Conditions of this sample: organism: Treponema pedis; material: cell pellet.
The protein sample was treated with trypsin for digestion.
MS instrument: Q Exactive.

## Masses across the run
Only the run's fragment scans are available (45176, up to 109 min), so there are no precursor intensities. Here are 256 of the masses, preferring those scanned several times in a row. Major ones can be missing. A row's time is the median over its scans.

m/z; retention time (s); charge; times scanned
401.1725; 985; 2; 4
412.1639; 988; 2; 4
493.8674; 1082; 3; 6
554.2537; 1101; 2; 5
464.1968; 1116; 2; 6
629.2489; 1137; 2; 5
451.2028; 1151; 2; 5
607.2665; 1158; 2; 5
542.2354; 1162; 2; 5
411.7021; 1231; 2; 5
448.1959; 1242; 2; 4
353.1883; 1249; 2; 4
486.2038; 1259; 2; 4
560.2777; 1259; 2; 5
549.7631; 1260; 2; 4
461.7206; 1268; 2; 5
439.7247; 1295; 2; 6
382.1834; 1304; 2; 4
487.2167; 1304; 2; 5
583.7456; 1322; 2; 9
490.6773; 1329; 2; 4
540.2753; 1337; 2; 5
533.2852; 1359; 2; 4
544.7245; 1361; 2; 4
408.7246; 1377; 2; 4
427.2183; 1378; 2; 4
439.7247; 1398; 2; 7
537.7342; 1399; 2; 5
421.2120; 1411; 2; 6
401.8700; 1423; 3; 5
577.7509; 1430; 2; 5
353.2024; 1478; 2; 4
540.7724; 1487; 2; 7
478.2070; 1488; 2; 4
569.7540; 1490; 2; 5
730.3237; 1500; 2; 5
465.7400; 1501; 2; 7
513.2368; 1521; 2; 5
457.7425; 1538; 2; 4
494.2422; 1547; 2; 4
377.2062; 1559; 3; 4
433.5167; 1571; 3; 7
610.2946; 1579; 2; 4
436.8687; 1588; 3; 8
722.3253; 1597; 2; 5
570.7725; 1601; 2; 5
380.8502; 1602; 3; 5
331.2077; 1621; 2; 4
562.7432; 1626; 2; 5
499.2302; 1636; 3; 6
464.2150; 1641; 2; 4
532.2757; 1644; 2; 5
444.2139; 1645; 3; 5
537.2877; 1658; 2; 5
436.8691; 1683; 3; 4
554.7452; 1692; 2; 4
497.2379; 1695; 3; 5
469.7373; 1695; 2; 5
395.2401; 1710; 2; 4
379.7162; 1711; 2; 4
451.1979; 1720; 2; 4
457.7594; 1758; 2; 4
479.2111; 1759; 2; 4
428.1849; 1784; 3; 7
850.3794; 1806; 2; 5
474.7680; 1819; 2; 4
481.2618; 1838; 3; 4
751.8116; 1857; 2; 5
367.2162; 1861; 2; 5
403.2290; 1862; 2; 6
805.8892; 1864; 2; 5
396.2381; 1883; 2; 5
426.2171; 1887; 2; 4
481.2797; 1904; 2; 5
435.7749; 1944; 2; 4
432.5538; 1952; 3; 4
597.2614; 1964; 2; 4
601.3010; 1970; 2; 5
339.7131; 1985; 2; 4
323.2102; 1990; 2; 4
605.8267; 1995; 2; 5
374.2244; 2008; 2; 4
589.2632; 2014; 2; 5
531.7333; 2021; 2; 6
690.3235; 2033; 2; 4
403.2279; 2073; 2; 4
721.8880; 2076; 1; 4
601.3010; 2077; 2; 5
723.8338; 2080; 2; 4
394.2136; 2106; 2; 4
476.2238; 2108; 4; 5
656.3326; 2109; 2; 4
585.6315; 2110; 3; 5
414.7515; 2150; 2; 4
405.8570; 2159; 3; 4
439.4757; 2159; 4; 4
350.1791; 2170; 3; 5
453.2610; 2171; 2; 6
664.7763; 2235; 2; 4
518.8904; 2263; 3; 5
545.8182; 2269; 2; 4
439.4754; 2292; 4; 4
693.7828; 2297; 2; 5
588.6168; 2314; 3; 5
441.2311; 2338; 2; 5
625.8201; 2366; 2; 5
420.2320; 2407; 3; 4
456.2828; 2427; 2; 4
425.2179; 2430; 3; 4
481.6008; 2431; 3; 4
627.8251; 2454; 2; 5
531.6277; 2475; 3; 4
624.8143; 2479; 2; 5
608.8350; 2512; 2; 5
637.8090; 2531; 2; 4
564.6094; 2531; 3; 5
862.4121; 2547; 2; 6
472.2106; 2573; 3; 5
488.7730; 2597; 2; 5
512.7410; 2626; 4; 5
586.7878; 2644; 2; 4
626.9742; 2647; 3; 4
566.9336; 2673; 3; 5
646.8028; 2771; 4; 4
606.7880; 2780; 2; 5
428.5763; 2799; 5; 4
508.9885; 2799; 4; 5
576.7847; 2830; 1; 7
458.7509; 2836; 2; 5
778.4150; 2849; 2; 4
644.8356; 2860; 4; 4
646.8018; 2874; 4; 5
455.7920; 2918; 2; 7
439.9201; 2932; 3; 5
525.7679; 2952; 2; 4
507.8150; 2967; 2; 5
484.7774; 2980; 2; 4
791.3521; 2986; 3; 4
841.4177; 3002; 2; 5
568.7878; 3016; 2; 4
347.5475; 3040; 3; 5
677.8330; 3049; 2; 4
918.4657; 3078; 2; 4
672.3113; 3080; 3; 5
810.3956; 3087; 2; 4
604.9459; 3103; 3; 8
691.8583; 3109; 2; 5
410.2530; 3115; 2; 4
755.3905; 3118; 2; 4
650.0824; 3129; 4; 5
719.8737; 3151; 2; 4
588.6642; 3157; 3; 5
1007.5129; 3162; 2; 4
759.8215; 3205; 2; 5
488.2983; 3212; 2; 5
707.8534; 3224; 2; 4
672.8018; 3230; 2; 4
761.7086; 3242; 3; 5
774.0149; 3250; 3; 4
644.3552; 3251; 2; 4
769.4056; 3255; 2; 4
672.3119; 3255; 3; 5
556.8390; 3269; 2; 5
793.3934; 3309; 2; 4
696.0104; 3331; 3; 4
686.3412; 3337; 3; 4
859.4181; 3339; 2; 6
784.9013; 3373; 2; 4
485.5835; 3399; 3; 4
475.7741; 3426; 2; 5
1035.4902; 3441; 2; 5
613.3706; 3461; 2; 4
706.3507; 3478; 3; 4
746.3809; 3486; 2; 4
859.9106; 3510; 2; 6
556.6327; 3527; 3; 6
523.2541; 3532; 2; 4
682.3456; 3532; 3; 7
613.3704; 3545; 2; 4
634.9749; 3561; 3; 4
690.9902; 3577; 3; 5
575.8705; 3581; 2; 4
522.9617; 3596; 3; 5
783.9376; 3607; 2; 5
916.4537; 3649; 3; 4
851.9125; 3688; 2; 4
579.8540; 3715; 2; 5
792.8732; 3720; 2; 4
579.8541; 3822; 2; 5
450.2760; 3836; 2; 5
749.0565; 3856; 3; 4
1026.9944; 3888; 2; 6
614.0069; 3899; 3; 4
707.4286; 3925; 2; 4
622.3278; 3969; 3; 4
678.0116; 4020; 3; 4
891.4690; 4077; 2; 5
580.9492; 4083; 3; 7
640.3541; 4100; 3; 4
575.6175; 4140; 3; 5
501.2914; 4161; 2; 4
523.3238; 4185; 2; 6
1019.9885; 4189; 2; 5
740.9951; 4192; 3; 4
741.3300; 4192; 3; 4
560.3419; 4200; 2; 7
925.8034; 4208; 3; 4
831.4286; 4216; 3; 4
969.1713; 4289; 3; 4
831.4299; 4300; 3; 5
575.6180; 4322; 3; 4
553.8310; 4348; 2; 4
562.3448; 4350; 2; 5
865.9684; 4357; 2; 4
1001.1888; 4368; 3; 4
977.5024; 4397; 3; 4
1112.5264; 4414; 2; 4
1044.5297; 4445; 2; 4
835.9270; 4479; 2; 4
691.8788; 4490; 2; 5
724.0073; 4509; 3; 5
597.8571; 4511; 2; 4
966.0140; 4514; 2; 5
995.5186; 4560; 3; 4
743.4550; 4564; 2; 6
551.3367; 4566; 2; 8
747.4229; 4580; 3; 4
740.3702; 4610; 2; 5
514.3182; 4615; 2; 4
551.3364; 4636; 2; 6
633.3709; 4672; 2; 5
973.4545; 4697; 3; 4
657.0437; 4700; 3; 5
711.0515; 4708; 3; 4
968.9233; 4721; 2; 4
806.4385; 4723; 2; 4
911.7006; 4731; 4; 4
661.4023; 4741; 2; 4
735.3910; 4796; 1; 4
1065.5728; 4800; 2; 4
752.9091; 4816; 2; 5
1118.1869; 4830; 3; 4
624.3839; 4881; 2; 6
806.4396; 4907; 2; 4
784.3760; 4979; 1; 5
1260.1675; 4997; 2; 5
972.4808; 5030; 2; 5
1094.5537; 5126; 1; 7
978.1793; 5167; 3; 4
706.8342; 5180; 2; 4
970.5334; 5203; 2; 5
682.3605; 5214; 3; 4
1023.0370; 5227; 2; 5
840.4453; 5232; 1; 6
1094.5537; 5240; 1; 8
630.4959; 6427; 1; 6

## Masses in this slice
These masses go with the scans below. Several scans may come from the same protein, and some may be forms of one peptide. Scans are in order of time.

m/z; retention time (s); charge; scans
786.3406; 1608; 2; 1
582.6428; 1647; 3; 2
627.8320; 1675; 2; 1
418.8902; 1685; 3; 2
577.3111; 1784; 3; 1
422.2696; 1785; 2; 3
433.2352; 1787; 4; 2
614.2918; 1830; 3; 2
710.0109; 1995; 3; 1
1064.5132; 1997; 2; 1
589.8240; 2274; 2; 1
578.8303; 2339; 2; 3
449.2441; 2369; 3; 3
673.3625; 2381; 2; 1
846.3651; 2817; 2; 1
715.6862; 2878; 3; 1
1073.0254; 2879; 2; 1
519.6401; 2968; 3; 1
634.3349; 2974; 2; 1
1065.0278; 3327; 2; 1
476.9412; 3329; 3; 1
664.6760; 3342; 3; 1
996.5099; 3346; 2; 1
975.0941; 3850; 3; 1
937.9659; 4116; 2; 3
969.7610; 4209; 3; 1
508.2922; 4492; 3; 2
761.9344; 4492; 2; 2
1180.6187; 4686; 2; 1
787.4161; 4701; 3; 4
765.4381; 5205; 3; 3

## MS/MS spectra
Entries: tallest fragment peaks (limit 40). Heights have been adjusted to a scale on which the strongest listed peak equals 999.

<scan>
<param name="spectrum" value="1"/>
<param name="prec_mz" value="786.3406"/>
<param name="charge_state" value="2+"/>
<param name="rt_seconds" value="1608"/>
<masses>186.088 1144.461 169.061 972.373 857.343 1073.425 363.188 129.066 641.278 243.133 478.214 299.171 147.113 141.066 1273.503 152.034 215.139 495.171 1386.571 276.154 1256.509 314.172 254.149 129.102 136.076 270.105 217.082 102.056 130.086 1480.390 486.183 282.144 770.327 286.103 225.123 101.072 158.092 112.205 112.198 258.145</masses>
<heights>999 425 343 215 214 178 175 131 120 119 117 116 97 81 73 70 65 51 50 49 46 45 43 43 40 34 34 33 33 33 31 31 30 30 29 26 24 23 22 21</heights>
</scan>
Ions assigned:
  147.113 y1+ +K
  276.154 y2+ +E
  363.188 y3+ +S
  478.214 y4+ +D
  641.278 y5+ +Y
  770.327 y6+ +E
  857.343 y7+ +S
  972.373 y8+ +D
  1073.425 y9+ +T
  1144.461 y10+ +A
  1273.503 y11+ +E
  1386.571 y12+ +L
  186.088 b2+ +GQ
  299.171 b3+ +L
  129.102 y1-H2O+
  130.086 y1-NH3+
  258.145 y2-H2O+
  169.061 b2-NH3+
  282.144 b3-NH3+
  158.092 a2+
  215.139 int(LE-CO)
  217.082 int(TD)
  225.123 int(LE-H2O)
  243.133 int(LE)
  314.172 int(LEA)
  495.171 int(DSEY)
  101.072 Q immonium
  102.056 E immonium
  136.076 Y immonium
Candidate peptides: {"GQLEATDSEYDSEK": "very high"}
Source protein: Chaperonin GroEL (groEL, S5ZQ70, Treponema pedis)

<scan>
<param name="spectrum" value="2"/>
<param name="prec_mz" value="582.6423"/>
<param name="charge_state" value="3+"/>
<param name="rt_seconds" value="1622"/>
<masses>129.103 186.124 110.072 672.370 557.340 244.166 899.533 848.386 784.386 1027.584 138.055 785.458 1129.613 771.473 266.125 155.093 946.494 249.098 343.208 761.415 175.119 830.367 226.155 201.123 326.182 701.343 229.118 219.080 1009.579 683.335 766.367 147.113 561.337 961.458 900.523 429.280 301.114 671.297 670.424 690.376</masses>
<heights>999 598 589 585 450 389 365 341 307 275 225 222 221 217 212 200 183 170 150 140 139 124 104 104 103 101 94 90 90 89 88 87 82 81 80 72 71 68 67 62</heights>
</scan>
Ions assigned:
  147.113 y1+ +K
  244.166 y2+ +P
  429.280 y4+ +GK
  557.340 y6+ +GA
  672.370 y7+ +D
  785.458 y8+ +I
  229.118 b2+ +ID
  701.343 b6+
  848.386 b7+ +M[Oxidation]
  961.458 b8+ +I
  129.103 y1-H2O+
  226.155 y2-H2O+
  1129.613 y11-NH3+
  683.335 b6-H2O+
  784.386 b7-CH4SO+
  830.367 b7-H2O+
  201.123 a2+
  301.114 int(DGAG)
Candidate peptides: {"IDKENTM[Oxidation]IIDGAGKPK": "very high"}
Source protein: Chaperonin GroEL (groEL, S5ZQ70, Treponema pedis)
Probably mixed in: AM[Oxidation]NAAESVSIR (2+, m/z 582.79): y1+ 175.119, b2+ 219.080, y5+ 561.337, y6+ 690.376, y7+ 761.415, y9+ 946.494

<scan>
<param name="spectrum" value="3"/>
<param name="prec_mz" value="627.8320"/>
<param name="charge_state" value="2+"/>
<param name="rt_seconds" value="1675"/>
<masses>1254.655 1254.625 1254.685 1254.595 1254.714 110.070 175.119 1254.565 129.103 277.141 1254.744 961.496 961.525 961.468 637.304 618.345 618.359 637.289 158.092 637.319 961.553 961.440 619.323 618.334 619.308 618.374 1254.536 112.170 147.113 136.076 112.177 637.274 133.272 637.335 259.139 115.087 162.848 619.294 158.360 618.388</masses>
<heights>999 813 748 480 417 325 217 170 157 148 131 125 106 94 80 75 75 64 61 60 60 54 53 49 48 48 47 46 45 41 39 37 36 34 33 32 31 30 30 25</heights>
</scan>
Ions assigned:
  175.119 y1+ +R
  618.359 y6+
  961.496 y9+ +VED
  637.304 b5+
  158.092 y1-NH3+
  259.139 y2-NH3+
  277.141 b2-NH3+
  619.294 b5-H2O+
  619.323 precursor-NH3++
  1254.655 precursor+
  110.070 H immonium
Candidate peptides: {"HRVEDALSATR": "high"}
Source protein: Chaperonin GroEL (groEL, S5ZQ70, Treponema pedis)

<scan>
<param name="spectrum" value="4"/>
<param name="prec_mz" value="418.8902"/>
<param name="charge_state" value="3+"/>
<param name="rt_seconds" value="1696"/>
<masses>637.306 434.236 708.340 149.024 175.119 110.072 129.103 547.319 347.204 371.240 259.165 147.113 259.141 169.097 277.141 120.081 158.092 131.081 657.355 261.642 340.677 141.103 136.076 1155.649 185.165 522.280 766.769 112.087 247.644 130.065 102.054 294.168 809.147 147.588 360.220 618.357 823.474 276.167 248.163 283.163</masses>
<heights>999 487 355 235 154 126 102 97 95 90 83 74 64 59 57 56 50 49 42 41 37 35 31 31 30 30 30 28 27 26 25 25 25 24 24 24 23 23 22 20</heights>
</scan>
Same neutral mass as scan 3, at another charge and at about the same time. The peaks in common include that scan's b5+, y1+ and y6+.
Ions assigned:
  175.119 y1+ +R
  276.167 y2+ +T
  347.204 y3+ +A
  434.236 y4+ +S
  547.319 y5+ +L
  618.357 y6+ +A
  294.168 b2+ +HR
  147.588 b2++
  522.280 b4+ +VE
  261.642 b4++
  637.306 b5+ +D
  708.340 b6+ +A
  158.092 y1-NH3+
  259.141 y2-NH3+
  277.141 b2-NH3+
  102.054 E immonium
  110.072 H immonium
  112.087 R-NH3 immonium
Candidate peptides: {"HRVEDALSATR": "very high"}
Source protein: Chaperonin GroEL (groEL, S5ZQ70, Treponema pedis)

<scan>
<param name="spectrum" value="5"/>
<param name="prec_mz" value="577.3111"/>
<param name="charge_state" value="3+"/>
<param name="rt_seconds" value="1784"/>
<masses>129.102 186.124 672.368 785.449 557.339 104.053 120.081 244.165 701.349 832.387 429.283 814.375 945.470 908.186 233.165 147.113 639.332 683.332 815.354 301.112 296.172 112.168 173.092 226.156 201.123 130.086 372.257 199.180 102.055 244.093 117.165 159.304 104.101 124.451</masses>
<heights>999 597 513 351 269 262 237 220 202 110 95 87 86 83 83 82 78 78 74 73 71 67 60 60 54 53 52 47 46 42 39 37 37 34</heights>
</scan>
Relative to scan 2, this peptide measures about 15.99 Da lighter. Shared peaks include scan 2's b6+, y1+, y2+, y4+, y6+, y7+ and y8+. Shifted by that mass: scan 2's b7+ to 832.387, b8+ to 945.470.
Ions assigned:
  147.113 y1+ +K
  244.165 y2+ +P
  372.257 y3+ +K
  429.283 y4+ +G
  557.339 y6+ +GA
  672.368 y7+ +D
  785.449 y8+ +I
  701.349 b6+
  832.387 b7+ +M
  945.470 b8+ +I
  129.102 y1-H2O+
  130.086 y1-NH3+
  226.156 y2-H2O+
  683.332 b6-H2O+
  814.375 b7-H2O+
  815.354 b7-NH3+
  201.123 a2+
  186.124 int(GK)
  244.093 int(EN)
  301.112 int(DGAG)
  102.055 E immonium
  104.053 M immonium
Candidate peptides: {"IDKENTMIIDGAGKPK": "very high"}
Source protein: Chaperonin GroEL (groEL, S5ZQ70, Treponema pedis)

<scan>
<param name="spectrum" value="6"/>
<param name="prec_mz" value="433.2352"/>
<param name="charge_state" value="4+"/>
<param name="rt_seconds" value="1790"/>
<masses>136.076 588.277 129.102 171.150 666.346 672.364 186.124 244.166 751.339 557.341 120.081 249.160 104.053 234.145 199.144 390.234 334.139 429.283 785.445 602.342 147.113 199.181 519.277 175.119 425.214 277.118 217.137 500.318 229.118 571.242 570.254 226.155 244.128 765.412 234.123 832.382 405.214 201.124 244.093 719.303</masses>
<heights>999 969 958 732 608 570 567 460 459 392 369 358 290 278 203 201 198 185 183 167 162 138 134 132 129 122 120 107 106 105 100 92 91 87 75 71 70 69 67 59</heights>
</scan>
Same neutral mass as scan 5, in a different charge state and at about the same time. The peaks in common include that scan's b7+, y1+, y2+, y4+, y6+, y7+ and y8+.
Ions assigned:
  147.113 y1+ +K
  244.166 y2+ +P
  429.283 y4+ +GK
  500.318 y5+ +A
  557.341 y6+ +G
  672.364 y7+ +D
  785.445 y8+ +I
  229.118 b2+ +ID
  832.382 b7+
  129.102 y1-H2O+
  226.155 y2-H2O+
  201.124 a2+
  244.093 int(DGA)
  104.053 M immonium
Candidate peptides: {"IDKENTMIIDGAGKPK": "very high"}
Source protein: Chaperonin GroEL (groEL, S5ZQ70, Treponema pedis)
Probably mixed in: VVFEGVSK (2+, m/z 432.75): b2+ 199.144, y2+ 234.145, y4+ 390.234, y5+ 519.277, y6+ 666.346, y7+ 765.412

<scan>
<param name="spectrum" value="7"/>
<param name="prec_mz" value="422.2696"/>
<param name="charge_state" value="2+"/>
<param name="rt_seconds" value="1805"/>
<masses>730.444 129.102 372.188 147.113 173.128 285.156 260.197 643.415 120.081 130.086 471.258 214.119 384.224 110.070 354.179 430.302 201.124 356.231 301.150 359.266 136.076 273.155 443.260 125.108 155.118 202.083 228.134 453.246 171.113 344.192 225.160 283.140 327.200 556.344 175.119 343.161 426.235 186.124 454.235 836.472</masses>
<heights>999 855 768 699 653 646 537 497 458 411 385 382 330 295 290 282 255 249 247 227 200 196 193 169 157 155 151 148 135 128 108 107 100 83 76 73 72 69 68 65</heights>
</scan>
Ions assigned:
  147.113 y1+ +K
  260.197 y2+ +I
  359.266 y3+ +V
  430.302 y4+ +A
  643.415 y7+ +GGV
  730.444 y8+ +S
  201.124 b2+ +LS
  129.102 y1-H2O+
  130.086 y1-NH3+
  173.128 a2+
  202.083 int(SGG)
  214.119 int(GGV)
  228.134 int(GVA)
  285.156 int(GGVA)
  301.150 int(SGGV)
  327.200 int(GVAV)
Candidate peptides: {"LSGGVAVIK": "very high"}
Source protein: Chaperonin GroEL (groEL, S5ZQ70, Treponema pedis)

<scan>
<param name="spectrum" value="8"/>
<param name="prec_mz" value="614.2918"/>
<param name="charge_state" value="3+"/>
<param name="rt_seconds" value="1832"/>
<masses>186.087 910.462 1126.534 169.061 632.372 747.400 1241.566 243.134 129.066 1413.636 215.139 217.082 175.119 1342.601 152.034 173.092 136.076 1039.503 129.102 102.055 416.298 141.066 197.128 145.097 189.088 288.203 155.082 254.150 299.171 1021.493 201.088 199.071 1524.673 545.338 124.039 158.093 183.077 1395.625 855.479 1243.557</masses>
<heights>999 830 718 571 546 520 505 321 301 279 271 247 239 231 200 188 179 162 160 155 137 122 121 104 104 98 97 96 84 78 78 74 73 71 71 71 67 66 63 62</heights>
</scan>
Relative to scan 1, the neutral mass is about 269.19 Da heavier. Shared peaks include scan 1's b2+ and b3+. Moved by the same mass: that scan's y1+ to 416.298 (y3+ here), y2+ to 545.338 (y4+ here), y3+ to 632.372 (y5+ here), y4+ to 747.400 (y6+ here), y5+ to 910.462 (y7+ here).
Ions assigned:
  175.119 y1+ +R
  288.203 y2+ +L
  416.298 y3+ +K
  545.338 y4+ +E
  632.372 y5+ +S
  747.400 y6+ +D
  910.462 y7+ +Y
  1039.503 y8+ +E
  1126.534 y9+ +S
  1241.566 y10+ +D
  1342.601 y11+ +T
  1413.636 y12+ +A
  186.087 b2+ +GQ
  299.171 b3+ +L
  1021.493 y8-H2O+
  1395.625 y12-H2O+
  1524.673 y13-H2O+
  169.061 b2-NH3+
  158.093 a2+
  145.097 int(AT-CO)
  155.082 int(AT-H2O)
  173.092 int(AT)
  183.077 int(EA-H2O)
  189.088 int(TD-CO)
  199.071 int(TD-H2O)
  201.088 int(EA)
  215.139 int(LE-CO)
  217.082 int(TD)
  243.134 int(LE)
  102.055 E immonium
  136.076 Y immonium
Candidate peptides: {"GQLEATDSEYDSEKLR": "very high"}
Source protein: Chaperonin GroEL (groEL, S5ZQ70, Treponema pedis)

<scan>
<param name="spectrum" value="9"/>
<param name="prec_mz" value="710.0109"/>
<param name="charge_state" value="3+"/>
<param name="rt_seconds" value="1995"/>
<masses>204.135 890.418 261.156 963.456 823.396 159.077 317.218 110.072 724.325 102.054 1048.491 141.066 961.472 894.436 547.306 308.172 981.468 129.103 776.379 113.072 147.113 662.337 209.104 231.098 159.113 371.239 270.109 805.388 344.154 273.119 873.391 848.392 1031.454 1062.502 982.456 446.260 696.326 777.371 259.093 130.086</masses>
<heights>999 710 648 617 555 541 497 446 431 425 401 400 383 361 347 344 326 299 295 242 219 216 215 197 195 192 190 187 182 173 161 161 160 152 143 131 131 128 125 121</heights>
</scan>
Ions assigned:
  147.113 y1+ +K
  204.135 y2+ +G
  317.218 y3+ +I
  159.113 y3++
  446.260 y4+ +E
  547.306 y5+ +T
  662.337 y6+ +D
  776.379 y7+ +N
  890.418 y8+ +N
  1048.491 y10+ +SA
  159.077 b2+ +GT
  724.325 b7+
  823.396 b8+ +V
  894.436 b9+ +A
  981.468 b10+ +S
  129.103 y1-H2O+
  130.086 y1-NH3+
  873.391 y8-NH3+
  1031.454 y10-NH3+
  141.066 b2-H2O+
  270.109 b3-H2O+
  805.388 b8-H2O+
  963.456 b10-H2O+
  982.456 b20-H2O++
  209.104 int(AH)
  231.098 int(TE)
  259.093 int(EE)
  273.119 int(SAN)
  308.172 int(VAH)
  102.054 E immonium
  110.072 H immonium
Candidate peptides: {"GTEEVAHVASVSANNDTEIGK": "very high"}
Source protein: Chaperonin GroEL (groEL, S5ZQ70, Treponema pedis)

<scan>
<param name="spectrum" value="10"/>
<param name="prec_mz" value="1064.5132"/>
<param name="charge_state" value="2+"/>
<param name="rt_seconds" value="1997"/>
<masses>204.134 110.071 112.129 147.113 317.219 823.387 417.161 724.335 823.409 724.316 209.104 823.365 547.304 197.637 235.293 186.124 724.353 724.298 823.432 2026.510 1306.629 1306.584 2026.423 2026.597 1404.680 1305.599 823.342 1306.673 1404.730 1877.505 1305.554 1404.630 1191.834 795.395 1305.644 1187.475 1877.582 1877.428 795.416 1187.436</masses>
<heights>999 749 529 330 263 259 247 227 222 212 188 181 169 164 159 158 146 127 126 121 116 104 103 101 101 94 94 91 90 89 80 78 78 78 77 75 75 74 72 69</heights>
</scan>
The same neutral mass as scan 9, in a different charge state and at about the same time. Shared peaks include that scan's b7+, b8+, y1+, y2+, y3+ and y5+.
Ions assigned:
  147.113 y1+ +K
  204.134 y2+ +G
  317.219 y3+ +I
  547.304 y5+ +TE
  1305.644 y13+
  1404.680 y14+ +V
  417.161 b4+
  724.335 b7+ +VAH
  823.387 b8+ +V
  186.124 y2-H2O+
  795.395 a8+
  209.104 int(AH)
  110.071 H immonium
Candidate peptides: {"GTEEVAHVASVSANNDTEIGK": "high"}
Source protein: Chaperonin GroEL (groEL, S5ZQ70, Treponema pedis)

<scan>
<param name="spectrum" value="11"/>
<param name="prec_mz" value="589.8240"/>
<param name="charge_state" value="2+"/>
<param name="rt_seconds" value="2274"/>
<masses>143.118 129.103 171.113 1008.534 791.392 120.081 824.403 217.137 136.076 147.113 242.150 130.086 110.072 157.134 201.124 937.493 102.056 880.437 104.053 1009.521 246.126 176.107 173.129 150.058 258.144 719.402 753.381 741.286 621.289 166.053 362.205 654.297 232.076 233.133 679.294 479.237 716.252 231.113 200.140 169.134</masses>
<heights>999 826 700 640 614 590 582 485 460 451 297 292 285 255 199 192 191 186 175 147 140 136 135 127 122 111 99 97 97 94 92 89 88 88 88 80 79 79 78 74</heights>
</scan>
Ions assigned:
  147.113 y1+ +K
  753.381 y6+
  937.493 y8+ +IA
  1008.534 y9+ +A
  171.113 b2+ +AV
  242.150 b3+ +A
  791.392 b8+
  129.103 y1-H2O+
  130.086 y1-NH3+
  258.144 y2-NH3+
  143.118 a2+
Candidate peptides: {"AVAIAVEDIQK with a sodium ion in place of a proton (+21.982 Da); the site is not settled": "high"}
Source protein: Chaperonin GroEL (groEL, S5ZQ70, Treponema pedis)

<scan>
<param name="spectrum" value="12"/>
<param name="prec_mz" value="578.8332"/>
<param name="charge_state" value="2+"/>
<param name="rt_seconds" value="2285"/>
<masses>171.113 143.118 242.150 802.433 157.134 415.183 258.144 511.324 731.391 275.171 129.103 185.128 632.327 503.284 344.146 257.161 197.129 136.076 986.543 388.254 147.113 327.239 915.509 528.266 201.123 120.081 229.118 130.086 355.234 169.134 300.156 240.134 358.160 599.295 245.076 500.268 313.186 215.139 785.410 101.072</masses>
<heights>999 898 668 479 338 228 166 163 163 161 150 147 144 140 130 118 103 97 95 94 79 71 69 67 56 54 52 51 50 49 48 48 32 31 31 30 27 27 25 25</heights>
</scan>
Compared with scan 11, this peptide measures about 21.98 Da lighter. Shared peaks include scan 11's b2+, b3+ and y1+. Shifted by that mass: that scan's y6+ to 731.391, y8+ to 915.509, y9+ to 986.543.
Ions assigned:
  147.113 y1+ +K
  275.171 y2+ +Q
  388.254 y3+ +I
  503.284 y4+ +D
  632.327 y5+ +E
  731.391 y6+ +V
  802.433 y7+ +A
  915.509 y8+ +I
  986.543 y9+ +A
  171.113 b2+ +AV
  242.150 b3+ +A
  355.234 b4+ +I
  129.103 y1-H2O+
  130.086 y1-NH3+
  257.161 y2-H2O+
  258.144 y2-NH3+
  785.410 y7-NH3+
  143.118 a2+
  327.239 a4+
  157.134 int(AI-CO)
  185.128 int(AI)
  201.123 int(VE-CO)
  229.118 int(VE)
  245.076 int(ED)
  300.156 int(AVE)
  344.146 int(VED)
  358.160 int(EDI)
  415.183 int(AVED)
  101.072 Q immonium
Candidate peptides: {"AVAIAVEDIQK": "very high"}
Source protein: Chaperonin GroEL (groEL, S5ZQ70, Treponema pedis)

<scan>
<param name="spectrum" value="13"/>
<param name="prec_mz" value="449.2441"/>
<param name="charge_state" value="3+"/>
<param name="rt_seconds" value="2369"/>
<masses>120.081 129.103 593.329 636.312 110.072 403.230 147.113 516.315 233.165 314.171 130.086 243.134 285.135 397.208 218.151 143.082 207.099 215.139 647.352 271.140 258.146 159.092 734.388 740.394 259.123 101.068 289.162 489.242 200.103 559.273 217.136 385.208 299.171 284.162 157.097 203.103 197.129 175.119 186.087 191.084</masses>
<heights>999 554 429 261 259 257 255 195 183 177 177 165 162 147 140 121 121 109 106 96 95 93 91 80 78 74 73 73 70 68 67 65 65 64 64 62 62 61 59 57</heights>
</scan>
Ions assigned:
  147.113 y1+ +K
  218.151 y2+ +A
  403.230 y4+ +GQ
  516.315 y5+ +L
  647.352 y6+ +M
  734.388 y7+ +S
  243.134 b2+ +LE
  314.171 b3+ +A
  385.208 b4+ +A
  129.103 y1-H2O+
  130.086 y1-NH3+
  215.139 a2+
  271.140 int(AAQ)
  299.171 int(AQV)
Candidate peptides: {"LEAAQVSMLGQAK": "very high"}
Source protein: Chaperonin GroEL (groEL, S5ZQ70, Treponema pedis)

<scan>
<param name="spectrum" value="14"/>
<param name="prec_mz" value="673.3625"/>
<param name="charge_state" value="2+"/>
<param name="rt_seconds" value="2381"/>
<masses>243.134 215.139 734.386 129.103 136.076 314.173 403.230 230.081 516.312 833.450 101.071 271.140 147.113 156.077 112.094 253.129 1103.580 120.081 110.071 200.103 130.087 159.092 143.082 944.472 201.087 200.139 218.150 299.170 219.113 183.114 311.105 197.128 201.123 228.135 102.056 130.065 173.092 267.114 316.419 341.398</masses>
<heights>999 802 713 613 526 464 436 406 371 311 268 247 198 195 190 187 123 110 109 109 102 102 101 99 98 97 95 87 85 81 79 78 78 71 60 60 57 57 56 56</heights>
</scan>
The same neutral mass as scan 13, at another charge and at about the same time. Shared peaks include scan 13's b2+, b3+, y1+, y2+, y4+, y5+ and y7+.
Ions assigned:
  147.113 y1+ +K
  218.150 y2+ +A
  403.230 y4+ +GQ
  516.312 y5+ +L
  734.386 y7+ +SM
  833.450 y8+ +V
  1103.580 y11+ +AAQ
  243.134 b2+ +LE
  314.173 b3+ +A
  129.103 y1-H2O+
  130.087 y1-NH3+
  200.139 y2-H2O+
  201.123 y2-NH3+
  215.139 a2+
  143.082 int(AA)
  173.092 int(EA-CO)
  200.103 int(AQ)
  201.087 int(EA)
  228.135 int(QV)
  271.140 int(AAQ)
  299.170 int(AQV)
  101.071 Q immonium
  102.056 E immonium
Candidate peptides: {"LEAAQVSMLGQAK": "very high"}
Source protein: Chaperonin GroEL (groEL, S5ZQ70, Treponema pedis)

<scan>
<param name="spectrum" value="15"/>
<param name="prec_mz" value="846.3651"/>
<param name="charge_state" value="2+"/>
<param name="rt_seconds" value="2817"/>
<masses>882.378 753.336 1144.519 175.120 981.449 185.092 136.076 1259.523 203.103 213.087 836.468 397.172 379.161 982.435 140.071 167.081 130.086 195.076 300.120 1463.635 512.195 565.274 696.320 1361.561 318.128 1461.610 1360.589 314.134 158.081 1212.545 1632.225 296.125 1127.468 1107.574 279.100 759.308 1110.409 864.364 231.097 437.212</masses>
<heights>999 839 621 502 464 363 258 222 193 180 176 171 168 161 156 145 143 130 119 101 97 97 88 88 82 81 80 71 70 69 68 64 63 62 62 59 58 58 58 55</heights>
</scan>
Ions assigned:
  175.120 y1+ +R
  437.212 y3+ +FD
  565.274 y4+ +Q
  696.320 y5+ +M
  753.336 y6+ +G
  882.378 y7+ +E
  981.449 y8+ +V
  1144.519 y9+ +Y
  1259.523 y10+ +D
  1360.589 y11+ +T
  1461.610 y12+ +T
  231.097 b2+ +ET
  1127.468 b10+
  864.364 y7-H2O+
  213.087 b2-H2O+
  314.134 b3-H2O+
  203.103 a2+
  279.100 int(DY)
  300.120 int(TTD-H2O)
  318.128 int(TTD)
  136.076 Y immonium
Candidate peptides: {"ETTTDYVEGMQFDR": "very high"}
Source protein: Chaperonin GroEL (groEL, S5ZQ70, Treponema pedis)

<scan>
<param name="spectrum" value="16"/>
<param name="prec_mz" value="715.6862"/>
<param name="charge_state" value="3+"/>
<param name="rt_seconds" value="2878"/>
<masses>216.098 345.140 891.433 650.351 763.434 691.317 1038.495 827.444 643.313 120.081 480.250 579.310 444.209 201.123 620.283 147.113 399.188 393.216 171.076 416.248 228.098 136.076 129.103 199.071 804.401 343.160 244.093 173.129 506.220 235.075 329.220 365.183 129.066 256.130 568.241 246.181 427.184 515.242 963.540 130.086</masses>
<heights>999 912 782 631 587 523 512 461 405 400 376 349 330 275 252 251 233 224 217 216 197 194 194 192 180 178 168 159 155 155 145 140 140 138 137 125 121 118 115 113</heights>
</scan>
Ions assigned:
  147.113 y1+ +K
  246.181 y2+ +V
  393.216 y3+ +M[Oxidation]
  480.250 y4+ +S
  643.313 y5+ +Y
  827.444 y7+ +LA
  216.098 b2+ +TN
  345.140 b3+ +E
  444.209 b4+ +V
  515.242 b5+ +A
  129.103 y1-H2O+
  130.086 y1-NH3+
  329.220 y3-CH4SO+
  416.248 y4-CH4SO+
  579.310 y5-CH4SO+
  650.351 y6-CH4SO+
  763.434 y7-CH4SO+
  199.071 b2-NH3+
  427.184 b4-NH3+
  129.066 int(AG)
  173.129 int(TV-CO)
  201.123 int(TV)
  235.075 int(SM[Oxidation])
  244.093 int(NE)
  343.160 int(NEV)
  136.076 Y immonium
Candidate peptides: {"TNEVAGDGTTTATVLAYSM[Oxidation]VK": "very high"}
Source protein: Chaperonin GroEL (groEL, S5ZQ70, Treponema pedis)
Probably mixed in: STGFFSIASTC[Carbamidomethyl]PR (2+, m/z 715.84): y5+ 620.283, y6+ 691.317, y7+ 804.401, y8+ 891.433

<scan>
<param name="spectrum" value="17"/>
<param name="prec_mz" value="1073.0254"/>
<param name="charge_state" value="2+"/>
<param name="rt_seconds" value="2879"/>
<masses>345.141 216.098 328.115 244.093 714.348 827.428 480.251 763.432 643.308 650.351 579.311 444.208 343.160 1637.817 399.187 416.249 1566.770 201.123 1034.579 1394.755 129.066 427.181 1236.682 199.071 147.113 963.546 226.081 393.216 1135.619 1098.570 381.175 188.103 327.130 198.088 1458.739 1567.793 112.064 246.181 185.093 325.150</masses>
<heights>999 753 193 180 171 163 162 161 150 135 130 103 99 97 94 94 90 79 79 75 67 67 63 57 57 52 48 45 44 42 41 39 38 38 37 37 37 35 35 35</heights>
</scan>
The same neutral mass as scan 16, at another charge and at about the same time. Shared peaks include that scan's b3+, b4+, y1+, y2+, y3+, y4+, y5+ and y7+.
Ions assigned:
  147.113 y1+ +K
  246.181 y2+ +V
  393.216 y3+ +M[Oxidation]
  480.251 y4+ +S
  643.308 y5+ +Y
  714.348 y6+ +A
  827.428 y7+ +L
  1098.570 y10+ +ATV
  1458.739 y14+
  216.098 b2+ +TN
  345.141 b3+ +E
  444.208 b4+ +V
  416.249 y4-CH4SO+
  579.311 y5-CH4SO+
  650.351 y6-CH4SO+
  763.432 y7-CH4SO+
  963.546 y9-CH4SO+
  1236.682 y12-CH4SO+
  1394.755 y14-CH4SO+
  198.088 b2-H2O+
  199.071 b2-NH3+
  327.130 b3-H2O+
  328.115 b3-NH3+
  427.181 b4-NH3+
  188.103 a2+
  129.066 int(AG)
  201.123 int(TV)
  226.081 int(NE-H2O)
  244.093 int(NE)
  325.150 int(NEV-H2O)
  343.160 int(NEV)
Candidate peptides: {"TNEVAGDGTTTATVLAYSM[Oxidation]VK": "very high"}
Source protein: Chaperonin GroEL (groEL, S5ZQ70, Treponema pedis)

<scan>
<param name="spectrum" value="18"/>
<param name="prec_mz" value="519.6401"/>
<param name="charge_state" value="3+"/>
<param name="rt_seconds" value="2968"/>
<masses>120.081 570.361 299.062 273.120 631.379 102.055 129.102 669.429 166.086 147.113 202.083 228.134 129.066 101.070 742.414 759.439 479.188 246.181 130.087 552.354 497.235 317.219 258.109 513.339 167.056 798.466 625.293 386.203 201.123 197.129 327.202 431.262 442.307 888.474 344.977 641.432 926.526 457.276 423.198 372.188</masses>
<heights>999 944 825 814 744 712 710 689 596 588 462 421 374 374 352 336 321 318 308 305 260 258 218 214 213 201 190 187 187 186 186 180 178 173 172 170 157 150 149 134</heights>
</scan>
Ions assigned:
  147.113 y1+ +K
  246.181 y2+ +V
  317.219 y3+ +A
  431.262 y4+ +N
  631.379 y6+ +IS
  759.439 y7+ +Q
  888.474 y8+ +E
  442.307 b4+
  513.339 b5+ +A
  570.361 b6+ +G
  669.429 b7+ +V
  798.466 b8+ +E
  926.526 b9+ +Q
  129.102 y1-H2O+
  130.087 y1-NH3+
  742.414 y7-NH3+
  552.354 b6-H2O+
  641.432 a7+
  228.134 int(AGV)
  273.120 int(SNA)
  372.188 int(SNAV)
  386.203 int(ISNA)
  101.070 Q immonium
  102.055 E immonium
Candidate peptides: {"KSLLAGVEQISNAVK": "very high"}
Source protein: Chaperonin GroEL (groEL, S5ZQ70, Treponema pedis)

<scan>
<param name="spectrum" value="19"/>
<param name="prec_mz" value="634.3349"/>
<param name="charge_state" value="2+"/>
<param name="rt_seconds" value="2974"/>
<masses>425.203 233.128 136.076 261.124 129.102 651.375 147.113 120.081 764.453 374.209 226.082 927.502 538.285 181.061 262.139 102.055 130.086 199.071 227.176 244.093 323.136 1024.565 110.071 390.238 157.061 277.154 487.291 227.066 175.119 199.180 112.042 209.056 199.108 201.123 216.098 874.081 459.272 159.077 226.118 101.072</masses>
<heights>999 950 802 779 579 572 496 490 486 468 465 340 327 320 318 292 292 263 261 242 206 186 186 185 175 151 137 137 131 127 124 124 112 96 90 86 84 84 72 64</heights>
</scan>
Ions assigned:
  147.113 y1+ +K
  262.139 y2+ +D
  425.203 y3+ +Y
  538.285 y4+ +I
  651.375 y5+ +L
  764.453 y6+ +I
  927.502 y7+ +Y
  1024.565 y8+ +P
  244.093 b2+ +EN
  129.102 y1-H2O+
  130.086 y1-NH3+
  226.082 b2-H2O+
  227.066 b2-NH3+
  323.136 b3-H2O+
  102.055 a1+
  216.098 a2+
  199.180 int(IL-CO)
  227.176 int(IL)
  233.128 int(PY-CO)
  261.124 int(PY)
  277.154 int(YI)
  374.209 int(PYI)
  390.238 int(YIL)
  487.291 int(PYIL)
  136.076 Y immonium
Candidate peptides: {"ENPYILIYDK": "very high"}
Source protein: Chaperonin GroEL (groEL, S5ZQ70, Treponema pedis)

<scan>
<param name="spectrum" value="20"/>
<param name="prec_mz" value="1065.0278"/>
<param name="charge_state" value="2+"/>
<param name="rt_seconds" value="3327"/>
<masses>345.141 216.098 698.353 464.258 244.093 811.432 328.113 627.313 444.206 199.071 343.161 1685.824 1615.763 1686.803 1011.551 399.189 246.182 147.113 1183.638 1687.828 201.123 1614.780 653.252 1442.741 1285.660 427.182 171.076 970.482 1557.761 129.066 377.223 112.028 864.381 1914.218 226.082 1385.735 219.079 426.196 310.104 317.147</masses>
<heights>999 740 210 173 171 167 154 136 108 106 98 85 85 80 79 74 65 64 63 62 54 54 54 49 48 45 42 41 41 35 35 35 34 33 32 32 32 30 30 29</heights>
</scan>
Compared with scan 17, this peptide measures about 16.00 Da lighter. Shared peaks include that scan's b2+, b3+, b4+, y1+ and y2+. Moved by the same mass: that scan's y3+ to 377.223, y4+ to 464.258, y5+ to 627.313, y6+ to 698.353, y7+ to 811.432.
Ions assigned:
  147.113 y1+ +K
  246.182 y2+ +V
  377.223 y3+ +M
  464.258 y4+ +S
  627.313 y5+ +Y
  698.353 y6+ +A
  811.432 y7+ +L
  1011.551 y9+ +TV
  1183.638 y11+ +TA
  1385.735 y13+ +TT
  1442.741 y14+ +G
  1557.761 y15+ +D
  1614.780 y16+ +G
  1685.824 y17+ +A
  216.098 b2+ +TN
  345.141 b3+ +E
  444.206 b4+ +V
  199.071 b2-NH3+
  328.113 b3-NH3+
  426.196 b4-H2O+
  427.182 b4-NH3+
  317.147 a3+
  129.066 int(AG)
  201.123 int(TV)
  219.079 int(SM)
  226.082 int(NE-H2O)
  244.093 int(NE)
  343.161 int(NEV)
Candidate peptides: {"TNEVAGDGTTTATVLAYSMVK": "very high"}
Source protein: Chaperonin GroEL (groEL, S5ZQ70, Treponema pedis)

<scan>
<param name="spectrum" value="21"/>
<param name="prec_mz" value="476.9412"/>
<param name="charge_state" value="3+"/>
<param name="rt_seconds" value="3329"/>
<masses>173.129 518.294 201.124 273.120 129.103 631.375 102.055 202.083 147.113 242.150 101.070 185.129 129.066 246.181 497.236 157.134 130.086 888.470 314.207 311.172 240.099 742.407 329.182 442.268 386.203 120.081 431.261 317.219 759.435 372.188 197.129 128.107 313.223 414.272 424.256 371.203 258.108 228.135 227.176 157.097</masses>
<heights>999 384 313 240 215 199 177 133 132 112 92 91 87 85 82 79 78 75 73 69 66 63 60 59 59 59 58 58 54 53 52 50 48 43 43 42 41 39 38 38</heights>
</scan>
Against scan 18, this peptide measures about 128.10 Da lighter. Recurring here: that scan's y1+, y2+, y3+, y4+, y6+ and y7+. Moved by the same mass: that scan's b4+ to 314.207 (b3+ here), b6+ to 442.268 (b5+ here).
Ions assigned:
  147.113 y1+ +K
  246.181 y2+ +V
  317.219 y3+ +A
  431.261 y4+ +N
  518.294 y5+ +S
  631.375 y6+ +I
  759.435 y7+ +Q
  201.124 b2+ +SL
  314.207 b3+ +L
  442.268 b5+ +AG
  129.103 y1-H2O+
  130.086 y1-NH3+
  742.407 y7-NH3+
  424.256 b5-H2O+
  173.129 a2+
  414.272 a5+
  129.066 int(AG)
  157.097 int(GV)
  157.134 int(LA-CO)
  185.129 int(LA)
  202.083 int(SN)
  227.176 int(LL)
  228.135 int(AGV)
  240.099 int(EQ-H2O)
  242.150 int(QI)
  258.108 int(EQ)
  273.120 int(SNA)
  311.172 int(QIS-H2O)
  329.182 int(QIS)
  372.188 int(SNAV)
  386.203 int(ISNA)
  101.070 Q immonium
  102.055 E immonium
Candidate peptides: {"SLLAGVEQISNAVK": "very high"}
Source protein: Chaperonin GroEL (groEL, S5ZQ70, Treponema pedis)

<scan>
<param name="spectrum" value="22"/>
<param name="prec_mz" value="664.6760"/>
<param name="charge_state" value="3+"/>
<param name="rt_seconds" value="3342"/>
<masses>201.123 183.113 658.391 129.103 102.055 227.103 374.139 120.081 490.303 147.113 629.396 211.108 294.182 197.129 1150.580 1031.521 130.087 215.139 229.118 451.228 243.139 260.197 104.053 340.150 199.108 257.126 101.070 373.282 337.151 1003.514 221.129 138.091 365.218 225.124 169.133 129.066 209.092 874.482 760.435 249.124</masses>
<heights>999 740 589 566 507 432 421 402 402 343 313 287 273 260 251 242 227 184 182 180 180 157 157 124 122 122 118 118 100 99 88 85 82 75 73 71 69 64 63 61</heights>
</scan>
Ions assigned:
  147.113 y1+ +K
  260.197 y2+ +L
  373.282 y3+ +L
  629.396 y6+ +GAQ
  760.435 y7+ +M
  874.482 y8+ +N
  1003.514 y9+ +E
  1150.580 y10+ +F
  229.118 b2+ +EV
  129.103 y1-H2O+
  130.087 y1-NH3+
  211.108 b2-H2O+
  340.150 b3-H2O+
  102.055 a1+
  201.123 a2+
  129.066 int(GA)
  257.126 int(GAQ)
  101.070 Q immonium
  104.053 M immonium
  120.081 F immonium
Candidate peptides: {"EVELENKFENMGAQLLK": "very high"}
Source protein: Chaperonin GroEL (groEL, S5ZQ70, Treponema pedis)

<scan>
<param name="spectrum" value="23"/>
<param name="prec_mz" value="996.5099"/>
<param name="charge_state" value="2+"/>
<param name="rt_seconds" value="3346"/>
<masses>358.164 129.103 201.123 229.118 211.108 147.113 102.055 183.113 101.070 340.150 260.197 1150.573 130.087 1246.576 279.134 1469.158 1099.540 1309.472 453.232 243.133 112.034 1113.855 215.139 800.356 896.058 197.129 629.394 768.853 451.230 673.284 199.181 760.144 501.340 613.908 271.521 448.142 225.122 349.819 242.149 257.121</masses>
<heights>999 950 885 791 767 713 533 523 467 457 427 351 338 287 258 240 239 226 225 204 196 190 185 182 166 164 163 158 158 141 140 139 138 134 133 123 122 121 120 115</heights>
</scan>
The same neutral mass as scan 22, in a different charge state and at about the same time. Recurring here: scan 22's b2+, y1+, y2+ and y6+.
Ions assigned:
  147.113 y1+ +K
  260.197 y2+ +L
  501.340 y4+ +QL
  629.394 y6+ +GA
  229.118 b2+ +EV
  358.164 b3+ +E
  129.103 y1-H2O+
  130.087 y1-NH3+
  211.108 b2-H2O+
  340.150 b3-H2O+
  453.232 b4-H2O+
  102.055 a1+
  201.123 a2+
  215.139 int(EL-CO)
  225.122 int(EL-H2O)
  242.149 int(QL)
  243.133 int(EL)
  101.070 Q immonium
Candidate peptides: {"EVELENKFENMGAQLLK": "high"}
Source protein: Chaperonin GroEL (groEL, S5ZQ70, Treponema pedis)

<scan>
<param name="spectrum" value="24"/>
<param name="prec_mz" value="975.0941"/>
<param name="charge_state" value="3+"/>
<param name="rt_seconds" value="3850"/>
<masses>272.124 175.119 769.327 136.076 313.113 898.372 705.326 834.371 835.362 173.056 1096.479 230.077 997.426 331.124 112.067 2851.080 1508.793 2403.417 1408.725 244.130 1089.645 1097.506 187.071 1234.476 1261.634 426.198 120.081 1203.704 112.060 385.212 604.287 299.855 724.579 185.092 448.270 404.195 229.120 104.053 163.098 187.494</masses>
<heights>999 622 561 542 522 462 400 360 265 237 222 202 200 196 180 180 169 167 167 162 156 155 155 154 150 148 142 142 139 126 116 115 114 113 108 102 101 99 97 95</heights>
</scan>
Ions assigned:
  175.119 y1+ +R
  769.327 y6+
  898.372 y7+ +E
  997.426 y8+ +V
  173.056 b2+ +DG
  272.124 b3+ +V
  385.212 b4+ +I
  834.371 y7-CH4SO+
  244.130 a3+
  187.071 int(GE)
  229.120 int(ID)
  104.053 M immonium
  120.081 F immonium
  136.076 Y immonium
Candidate peptides: {"DGVIDVGEAQTMETTTDYVEGM[Oxidation]QFDR": "high"}
Source protein: Chaperonin GroEL (groEL, S5ZQ70, Treponema pedis)

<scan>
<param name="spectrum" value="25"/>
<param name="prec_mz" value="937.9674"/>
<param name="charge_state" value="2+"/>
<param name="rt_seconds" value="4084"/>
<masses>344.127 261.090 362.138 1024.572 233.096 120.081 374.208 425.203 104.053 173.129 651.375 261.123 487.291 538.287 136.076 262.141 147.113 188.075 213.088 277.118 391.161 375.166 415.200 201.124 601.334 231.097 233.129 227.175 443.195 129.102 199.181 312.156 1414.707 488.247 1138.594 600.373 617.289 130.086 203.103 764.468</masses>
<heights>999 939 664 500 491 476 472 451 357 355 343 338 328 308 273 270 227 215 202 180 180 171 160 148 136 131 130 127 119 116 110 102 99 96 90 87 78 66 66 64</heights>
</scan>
Against scan 19, this peptide measures about 607.27 Da heavier. The peaks in common include that scan's y1+, y2+, y3+, y4+, y5+ and y8+.
Ions assigned:
  147.113 y1+ +K
  262.141 y2+ +D
  425.203 y3+ +Y
  538.287 y4+ +I
  651.375 y5+ +L
  1024.572 y8+ +PYI
  261.090 b2+ +ME
  362.138 b3+ +T
  129.102 y1-H2O+
  130.086 y1-NH3+
  344.127 b3-H2O+
  443.195 b4-H2O+
  233.096 a2+
  173.129 int(TV-CO)
  199.181 int(IL-CO)
  201.124 int(TV)
  203.103 int(ET-CO)
  213.088 int(ET-H2O)
  227.175 int(IL)
  231.097 int(ET)
  233.129 int(PY-CO)
  261.123 int(PY)
  277.118 int(FE)
  374.208 int(PYI)
  375.166 int(NPY)
  391.161 int(FEN)
  487.291 int(PYIL)
  600.373 int(PYILI)
  104.053 M immonium
  120.081 F immonium
  136.076 Y immonium
Candidate peptides: {"METVFENPYILIYDK": "very high"}
Source protein: Chaperonin GroEL (groEL, S5ZQ70, Treponema pedis)

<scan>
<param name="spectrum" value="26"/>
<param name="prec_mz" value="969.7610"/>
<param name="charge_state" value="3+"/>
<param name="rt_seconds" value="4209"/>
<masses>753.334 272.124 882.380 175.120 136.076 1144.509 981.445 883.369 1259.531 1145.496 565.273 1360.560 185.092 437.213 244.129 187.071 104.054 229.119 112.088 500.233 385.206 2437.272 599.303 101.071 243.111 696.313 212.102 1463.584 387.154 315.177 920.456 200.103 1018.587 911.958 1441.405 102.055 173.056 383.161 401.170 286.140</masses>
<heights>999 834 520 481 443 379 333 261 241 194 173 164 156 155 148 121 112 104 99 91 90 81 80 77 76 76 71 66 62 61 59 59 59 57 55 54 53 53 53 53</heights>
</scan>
Relative to scan 24, the neutral mass is about 16.00 Da lighter. The peaks in common include that scan's b2+, b3+, b4+ and y1+. Moved by the same mass: scan 24's y6+ to 753.334, y7+ to 882.380, y8+ to 981.445.
Ions assigned:
  175.120 y1+ +R
  437.213 y3+ +FD
  565.273 y4+ +Q
  696.313 y5+ +M
  753.334 y6+ +G
  882.380 y7+ +E
  981.445 y8+ +V
  1144.509 y9+ +Y
  1259.531 y10+ +D
  173.056 b2+ +DG
  272.124 b3+ +V
  385.206 b4+ +I
  500.233 b5+ +D
  599.303 b6+ +V
  244.129 a3+
  187.071 int(GE)
  200.103 int(AQ)
  229.119 int(ID)
  286.140 int(VGE)
  401.170 int(DVGE)
  101.071 Q immonium
  102.055 E immonium
  104.054 M immonium
  112.088 R-NH3 immonium
  136.076 Y immonium
Candidate peptides: {"DGVIDVGEAQTMETTTDYVEGMQFDR": "very high"}
Source protein: Chaperonin GroEL (groEL, S5ZQ70, Treponema pedis)

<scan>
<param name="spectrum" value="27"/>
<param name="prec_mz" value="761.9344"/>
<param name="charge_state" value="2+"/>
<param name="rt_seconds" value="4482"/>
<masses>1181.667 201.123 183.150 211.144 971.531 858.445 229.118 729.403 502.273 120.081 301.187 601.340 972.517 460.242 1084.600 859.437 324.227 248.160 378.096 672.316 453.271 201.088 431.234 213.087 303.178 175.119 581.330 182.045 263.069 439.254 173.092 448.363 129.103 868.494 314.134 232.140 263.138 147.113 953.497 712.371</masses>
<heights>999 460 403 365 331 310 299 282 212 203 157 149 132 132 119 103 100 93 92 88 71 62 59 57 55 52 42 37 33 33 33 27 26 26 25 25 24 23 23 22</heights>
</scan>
Ions assigned:
  175.119 y1+ +R
  232.140 y2+ +G
  303.178 y3+ +A
  431.234 y4+ +Q
  502.273 y5+ +A
  601.340 y6+ +V
  729.403 y7+ +Q
  858.445 y8+ +E
  971.531 y9+ +L
  1084.600 y10+ +L
  1181.667 y11+ +P
  229.118 b2+ +DL
  439.254 b4+ +LP
  712.371 y7-NH3+
  201.123 a2+
  183.150 int(LP-CO)
  211.144 int(LP)
  324.227 int(LLP)
  453.271 int(PLLE)
  581.330 int(PLLEQ)
Candidate peptides: {"DLLPLLEQVAQAGR": "very high"}
Source protein: Chaperonin GroEL (groEL, S5ZQ70, Treponema pedis)

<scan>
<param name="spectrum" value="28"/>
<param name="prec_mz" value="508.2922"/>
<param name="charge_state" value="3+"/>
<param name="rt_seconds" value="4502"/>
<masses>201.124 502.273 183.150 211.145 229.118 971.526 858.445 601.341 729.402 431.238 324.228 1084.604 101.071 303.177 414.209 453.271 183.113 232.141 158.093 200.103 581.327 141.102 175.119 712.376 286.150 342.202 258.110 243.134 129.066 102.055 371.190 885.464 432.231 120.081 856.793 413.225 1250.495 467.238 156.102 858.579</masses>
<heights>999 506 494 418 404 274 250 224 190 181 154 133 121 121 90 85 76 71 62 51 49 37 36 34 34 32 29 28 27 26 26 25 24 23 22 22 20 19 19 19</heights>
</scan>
The same neutral mass as scan 27, in a different charge state and at about the same time. Recurring here: scan 27's y3+, y4+, y5+, y6+, y7+, y8+, y9+ and y10+.
Ions assigned:
  175.119 y1+ +R
  232.141 y2+ +G
  303.177 y3+ +A
  431.238 y4+ +Q
  502.273 y5+ +A
  601.341 y6+ +V
  729.402 y7+ +Q
  858.445 y8+ +E
  971.526 y9+ +L
  1084.604 y10+ +L
  229.118 b2+ +DL
  342.202 b3+ +L
  158.093 y1-NH3+
  286.150 y3-NH3+
  413.225 y4-H2O+
  414.209 y4-NH3+
  712.376 y7-NH3+
  201.124 a2+
  129.066 int(AG)
  183.150 int(LP-CO)
  200.103 int(AQ)
  211.145 int(LP)
  243.134 int(LE)
  258.110 int(EQ)
  324.228 int(LLP)
  371.190 int(LEQ)
  453.271 int(PLLE)
  581.327 int(PLLEQ)
  101.071 Q immonium
  102.055 E immonium
Candidate peptides: {"DLLPLLEQVAQAGR": "very high"}
Source protein: Chaperonin GroEL (groEL, S5ZQ70, Treponema pedis)

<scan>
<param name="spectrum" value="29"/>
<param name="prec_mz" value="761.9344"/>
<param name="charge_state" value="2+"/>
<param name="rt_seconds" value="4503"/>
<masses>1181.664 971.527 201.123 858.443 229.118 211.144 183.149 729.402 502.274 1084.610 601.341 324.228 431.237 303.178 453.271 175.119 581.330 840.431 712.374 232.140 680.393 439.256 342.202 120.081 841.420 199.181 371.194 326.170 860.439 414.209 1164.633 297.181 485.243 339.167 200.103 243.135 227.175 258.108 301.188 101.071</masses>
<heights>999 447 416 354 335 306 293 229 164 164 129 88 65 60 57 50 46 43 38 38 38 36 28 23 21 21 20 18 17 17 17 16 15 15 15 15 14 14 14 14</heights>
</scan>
Same precursor as scan 27 and at about the same time. The peaks in common include scan 27's y4+, y5+, y6+, y7+, y8+, y9+, y10+ and y11+.
Ions assigned:
  175.119 y1+ +R
  232.140 y2+ +G
  303.178 y3+ +A
  431.237 y4+ +Q
  502.274 y5+ +A
  601.341 y6+ +V
  729.402 y7+ +Q
  858.443 y8+ +E
  971.527 y9+ +L
  1084.610 y10+ +L
  1181.664 y11+ +P
  229.118 b2+ +DL
  342.202 b3+ +L
  439.256 b4+ +P
  414.209 y4-NH3+
  485.243 y5-NH3+
  712.374 y7-NH3+
  840.431 y8-H2O+
  841.420 y8-NH3+
  1164.633 y11-NH3+
  201.123 a2+
  183.149 int(LP-CO)
  199.181 int(LL-CO)
  200.103 int(AQ)
  211.144 int(LP)
  227.175 int(LL)
  243.135 int(LE)
  258.108 int(EQ)
  324.228 int(LLP)
  371.194 int(LEQ)
  453.271 int(PLLE)
  581.330 int(PLLEQ)
  680.393 int(PLLEQV)
  101.071 Q immonium
Candidate peptides: {"DLLPLLEQVAQAGR": "very high"}
Source protein: Chaperonin GroEL (groEL, S5ZQ70, Treponema pedis)

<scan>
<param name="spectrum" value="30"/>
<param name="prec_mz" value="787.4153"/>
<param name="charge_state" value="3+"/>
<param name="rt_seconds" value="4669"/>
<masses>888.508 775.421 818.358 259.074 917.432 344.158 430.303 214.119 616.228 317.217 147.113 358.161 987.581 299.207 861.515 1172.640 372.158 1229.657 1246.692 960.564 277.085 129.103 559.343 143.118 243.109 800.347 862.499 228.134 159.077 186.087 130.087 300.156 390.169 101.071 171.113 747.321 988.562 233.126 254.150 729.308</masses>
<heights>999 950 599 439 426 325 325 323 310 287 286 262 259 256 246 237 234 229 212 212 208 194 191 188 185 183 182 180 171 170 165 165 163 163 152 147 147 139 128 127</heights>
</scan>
Ions assigned:
  147.113 y1+ +K
  317.217 y3+ +GL
  430.303 y4+ +L
  559.343 y5+ +E
  775.421 y7+ +SE
  888.508 y8+ +I
  987.581 y9+ +V
  1172.640 y11+ +GQ
  1229.657 y12+ +G
  277.085 b2+ +EM[Oxidation]
  390.169 b3+ +L
  747.321 b6+ +EDI
  818.358 b7+ +A
  917.432 b8+ +V
  129.103 y1-H2O+
  130.087 y1-NH3+
  299.207 y3-H2O+
  259.074 b2-H2O+
  372.158 b3-H2O+
  616.228 b5-H2O+
  729.308 b6-H2O+
  800.347 b7-H2O+
  143.118 int(AV-CO)
  159.077 int(TG)
  171.113 int(AV)
  186.087 int(GQ)
  228.134 int(QV)
  243.109 int(GGQ)
  300.156 int(DIA)
  344.158 int(TGGQ)
  358.161 int(LED)
  101.071 Q immonium
Candidate peptides: {"EM[Oxidation]LEDIAVLTGGQVISEELGLK": "very high"}
Source protein: Chaperonin GroEL (groEL, S5ZQ70, Treponema pedis)

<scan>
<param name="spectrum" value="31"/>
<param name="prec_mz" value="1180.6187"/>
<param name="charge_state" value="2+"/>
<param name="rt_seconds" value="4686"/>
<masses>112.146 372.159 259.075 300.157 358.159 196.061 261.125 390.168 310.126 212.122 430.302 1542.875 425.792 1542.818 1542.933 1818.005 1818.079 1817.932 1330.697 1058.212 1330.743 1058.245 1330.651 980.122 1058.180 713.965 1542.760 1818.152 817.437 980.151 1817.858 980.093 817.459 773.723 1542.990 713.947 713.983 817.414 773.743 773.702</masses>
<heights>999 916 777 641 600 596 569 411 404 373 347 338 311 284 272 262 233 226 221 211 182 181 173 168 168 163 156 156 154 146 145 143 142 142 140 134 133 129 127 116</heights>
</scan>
Ions assigned:
  430.302 y4+
  1330.743 y13+
  1542.875 y15+ +VL
  390.168 b3+ +EM[Oxidation]L
  259.075 b2-H2O+
  372.159 b3-H2O+
  300.157 int(DIA)
  358.159 int(LED)
Candidate peptides: {"EM[Oxidation]LEDIAVLTGGQVISEELGLK": "low"}
Source protein: Chaperonin GroEL (groEL, S5ZQ70, Treponema pedis), if the peptide is right

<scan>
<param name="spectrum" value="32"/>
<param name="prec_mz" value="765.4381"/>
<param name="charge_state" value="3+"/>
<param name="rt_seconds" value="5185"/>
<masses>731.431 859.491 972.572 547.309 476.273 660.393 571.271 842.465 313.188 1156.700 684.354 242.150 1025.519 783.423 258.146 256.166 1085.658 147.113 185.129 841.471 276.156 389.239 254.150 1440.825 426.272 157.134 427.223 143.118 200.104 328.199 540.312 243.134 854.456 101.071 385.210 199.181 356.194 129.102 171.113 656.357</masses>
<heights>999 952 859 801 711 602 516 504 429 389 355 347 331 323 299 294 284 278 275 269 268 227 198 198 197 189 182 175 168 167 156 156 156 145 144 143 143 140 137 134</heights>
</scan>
Ions assigned:
  147.113 y1+ +K
  276.156 y2+ +E
  389.239 y3+ +L
  476.273 y4+ +S
  547.309 y5+ +A
  660.393 y6+ +I
  731.431 y7+ +A
  859.491 y8+ +Q
  972.572 y9+ +I
  1085.658 y10+ +L
  1156.700 y11+ +A
  1440.825 y15+
  256.166 b3+ +AAI
  385.210 b4+ +E
  571.271 b6+ +EG
  684.354 b7+ +I
  783.423 b8+ +V
  854.456 b9+ +A
  1025.519 b12+ +GGG
  129.102 y1-H2O+
  258.146 y2-H2O+
  841.471 y8-H2O+
  842.465 y8-NH3+
  656.357 a7+
  143.118 int(GI-CO)
  157.134 int(AI-CO)
  171.113 int(GI)
  185.129 int(AI)
  200.104 int(QA)
  242.150 int(IQ)
  243.134 int(IE)
  313.188 int(IQA)
  426.272 int(ALIQ)
  101.071 Q immonium
Candidate peptides: {"AAIEEGIVAGGGLALIQAIASLEK": "very high"}
Source protein: Chaperonin GroEL (groEL, S5ZQ70, Treponema pedis)

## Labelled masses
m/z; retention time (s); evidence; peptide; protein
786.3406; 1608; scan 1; GQLEATDSEYDSEK; groEL
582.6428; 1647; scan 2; IDKENTM[Oxidation]IIDGAGKPK; groEL
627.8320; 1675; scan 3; HRVEDALSATR; groEL
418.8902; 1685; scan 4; HRVEDALSATR; groEL
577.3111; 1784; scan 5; IDKENTMIIDGAGKPK; groEL
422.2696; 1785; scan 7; LSGGVAVIK; groEL
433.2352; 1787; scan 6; IDKENTMIIDGAGKPK; groEL
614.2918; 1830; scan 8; GQLEATDSEYDSEKLR; groEL
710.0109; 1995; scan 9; GTEEVAHVASVSANNDTEIGK; groEL
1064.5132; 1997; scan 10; GTEEVAHVASVSANNDTEIGK; groEL
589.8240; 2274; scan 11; AVAIAVEDIQK and a sodium ion in place of a proton (+21.982 Da), position not fixed by the fragments; groEL
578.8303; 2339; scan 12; AVAIAVEDIQK; groEL
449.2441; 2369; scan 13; LEAAQVSMLGQAK; groEL
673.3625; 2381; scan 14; LEAAQVSMLGQAK; groEL
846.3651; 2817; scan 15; ETTTDYVEGMQFDR; groEL
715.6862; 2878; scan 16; TNEVAGDGTTTATVLAYSM[Oxidation]VK; groEL
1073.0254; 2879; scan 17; TNEVAGDGTTTATVLAYSM[Oxidation]VK; groEL
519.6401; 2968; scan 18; KSLLAGVEQISNAVK; groEL
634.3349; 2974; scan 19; ENPYILIYDK; groEL
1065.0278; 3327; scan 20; TNEVAGDGTTTATVLAYSMVK; groEL
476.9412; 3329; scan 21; SLLAGVEQISNAVK; groEL
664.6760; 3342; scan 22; EVELENKFENMGAQLLK; groEL
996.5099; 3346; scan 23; EVELENKFENMGAQLLK; groEL
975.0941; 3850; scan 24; DGVIDVGEAQTMETTTDYVEGM[Oxidation]QFDR; groEL
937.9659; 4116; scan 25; METVFENPYILIYDK; groEL
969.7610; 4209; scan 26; DGVIDVGEAQTMETTTDYVEGMQFDR; groEL
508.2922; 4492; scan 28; DLLPLLEQVAQAGR; groEL
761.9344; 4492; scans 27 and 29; DLLPLLEQVAQAGR; groEL
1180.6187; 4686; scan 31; EM[Oxidation]LEDIAVLTGGQVISEELGLK (uncertain); groEL, if the peptide is right
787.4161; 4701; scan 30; EM[Oxidation]LEDIAVLTGGQVISEELGLK; groEL
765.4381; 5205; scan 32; AAIEEGIVAGGGLALIQAIASLEK; groEL

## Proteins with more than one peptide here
- Scans 1, 2, 3, 4, 5, 6, 7, 8, 9, 10, 11, 12, 13, 14, 15, 16, 17, 18, 19, 20, 21, 22, 23, 24, 25, 26, 27, 28, 29, 30 and 32: 19 peptides of Chaperonin GroEL (groEL, S5ZQ70, Treponema pedis). These scans cover residues 13-27, 58-74, 80-100, 122-132, 139-159, 171-196, 210-224, 231-244, 286-320, 324-339, 350-365, 371-379 and 393-427 of its 544 residues. Scan 31 may belong here too.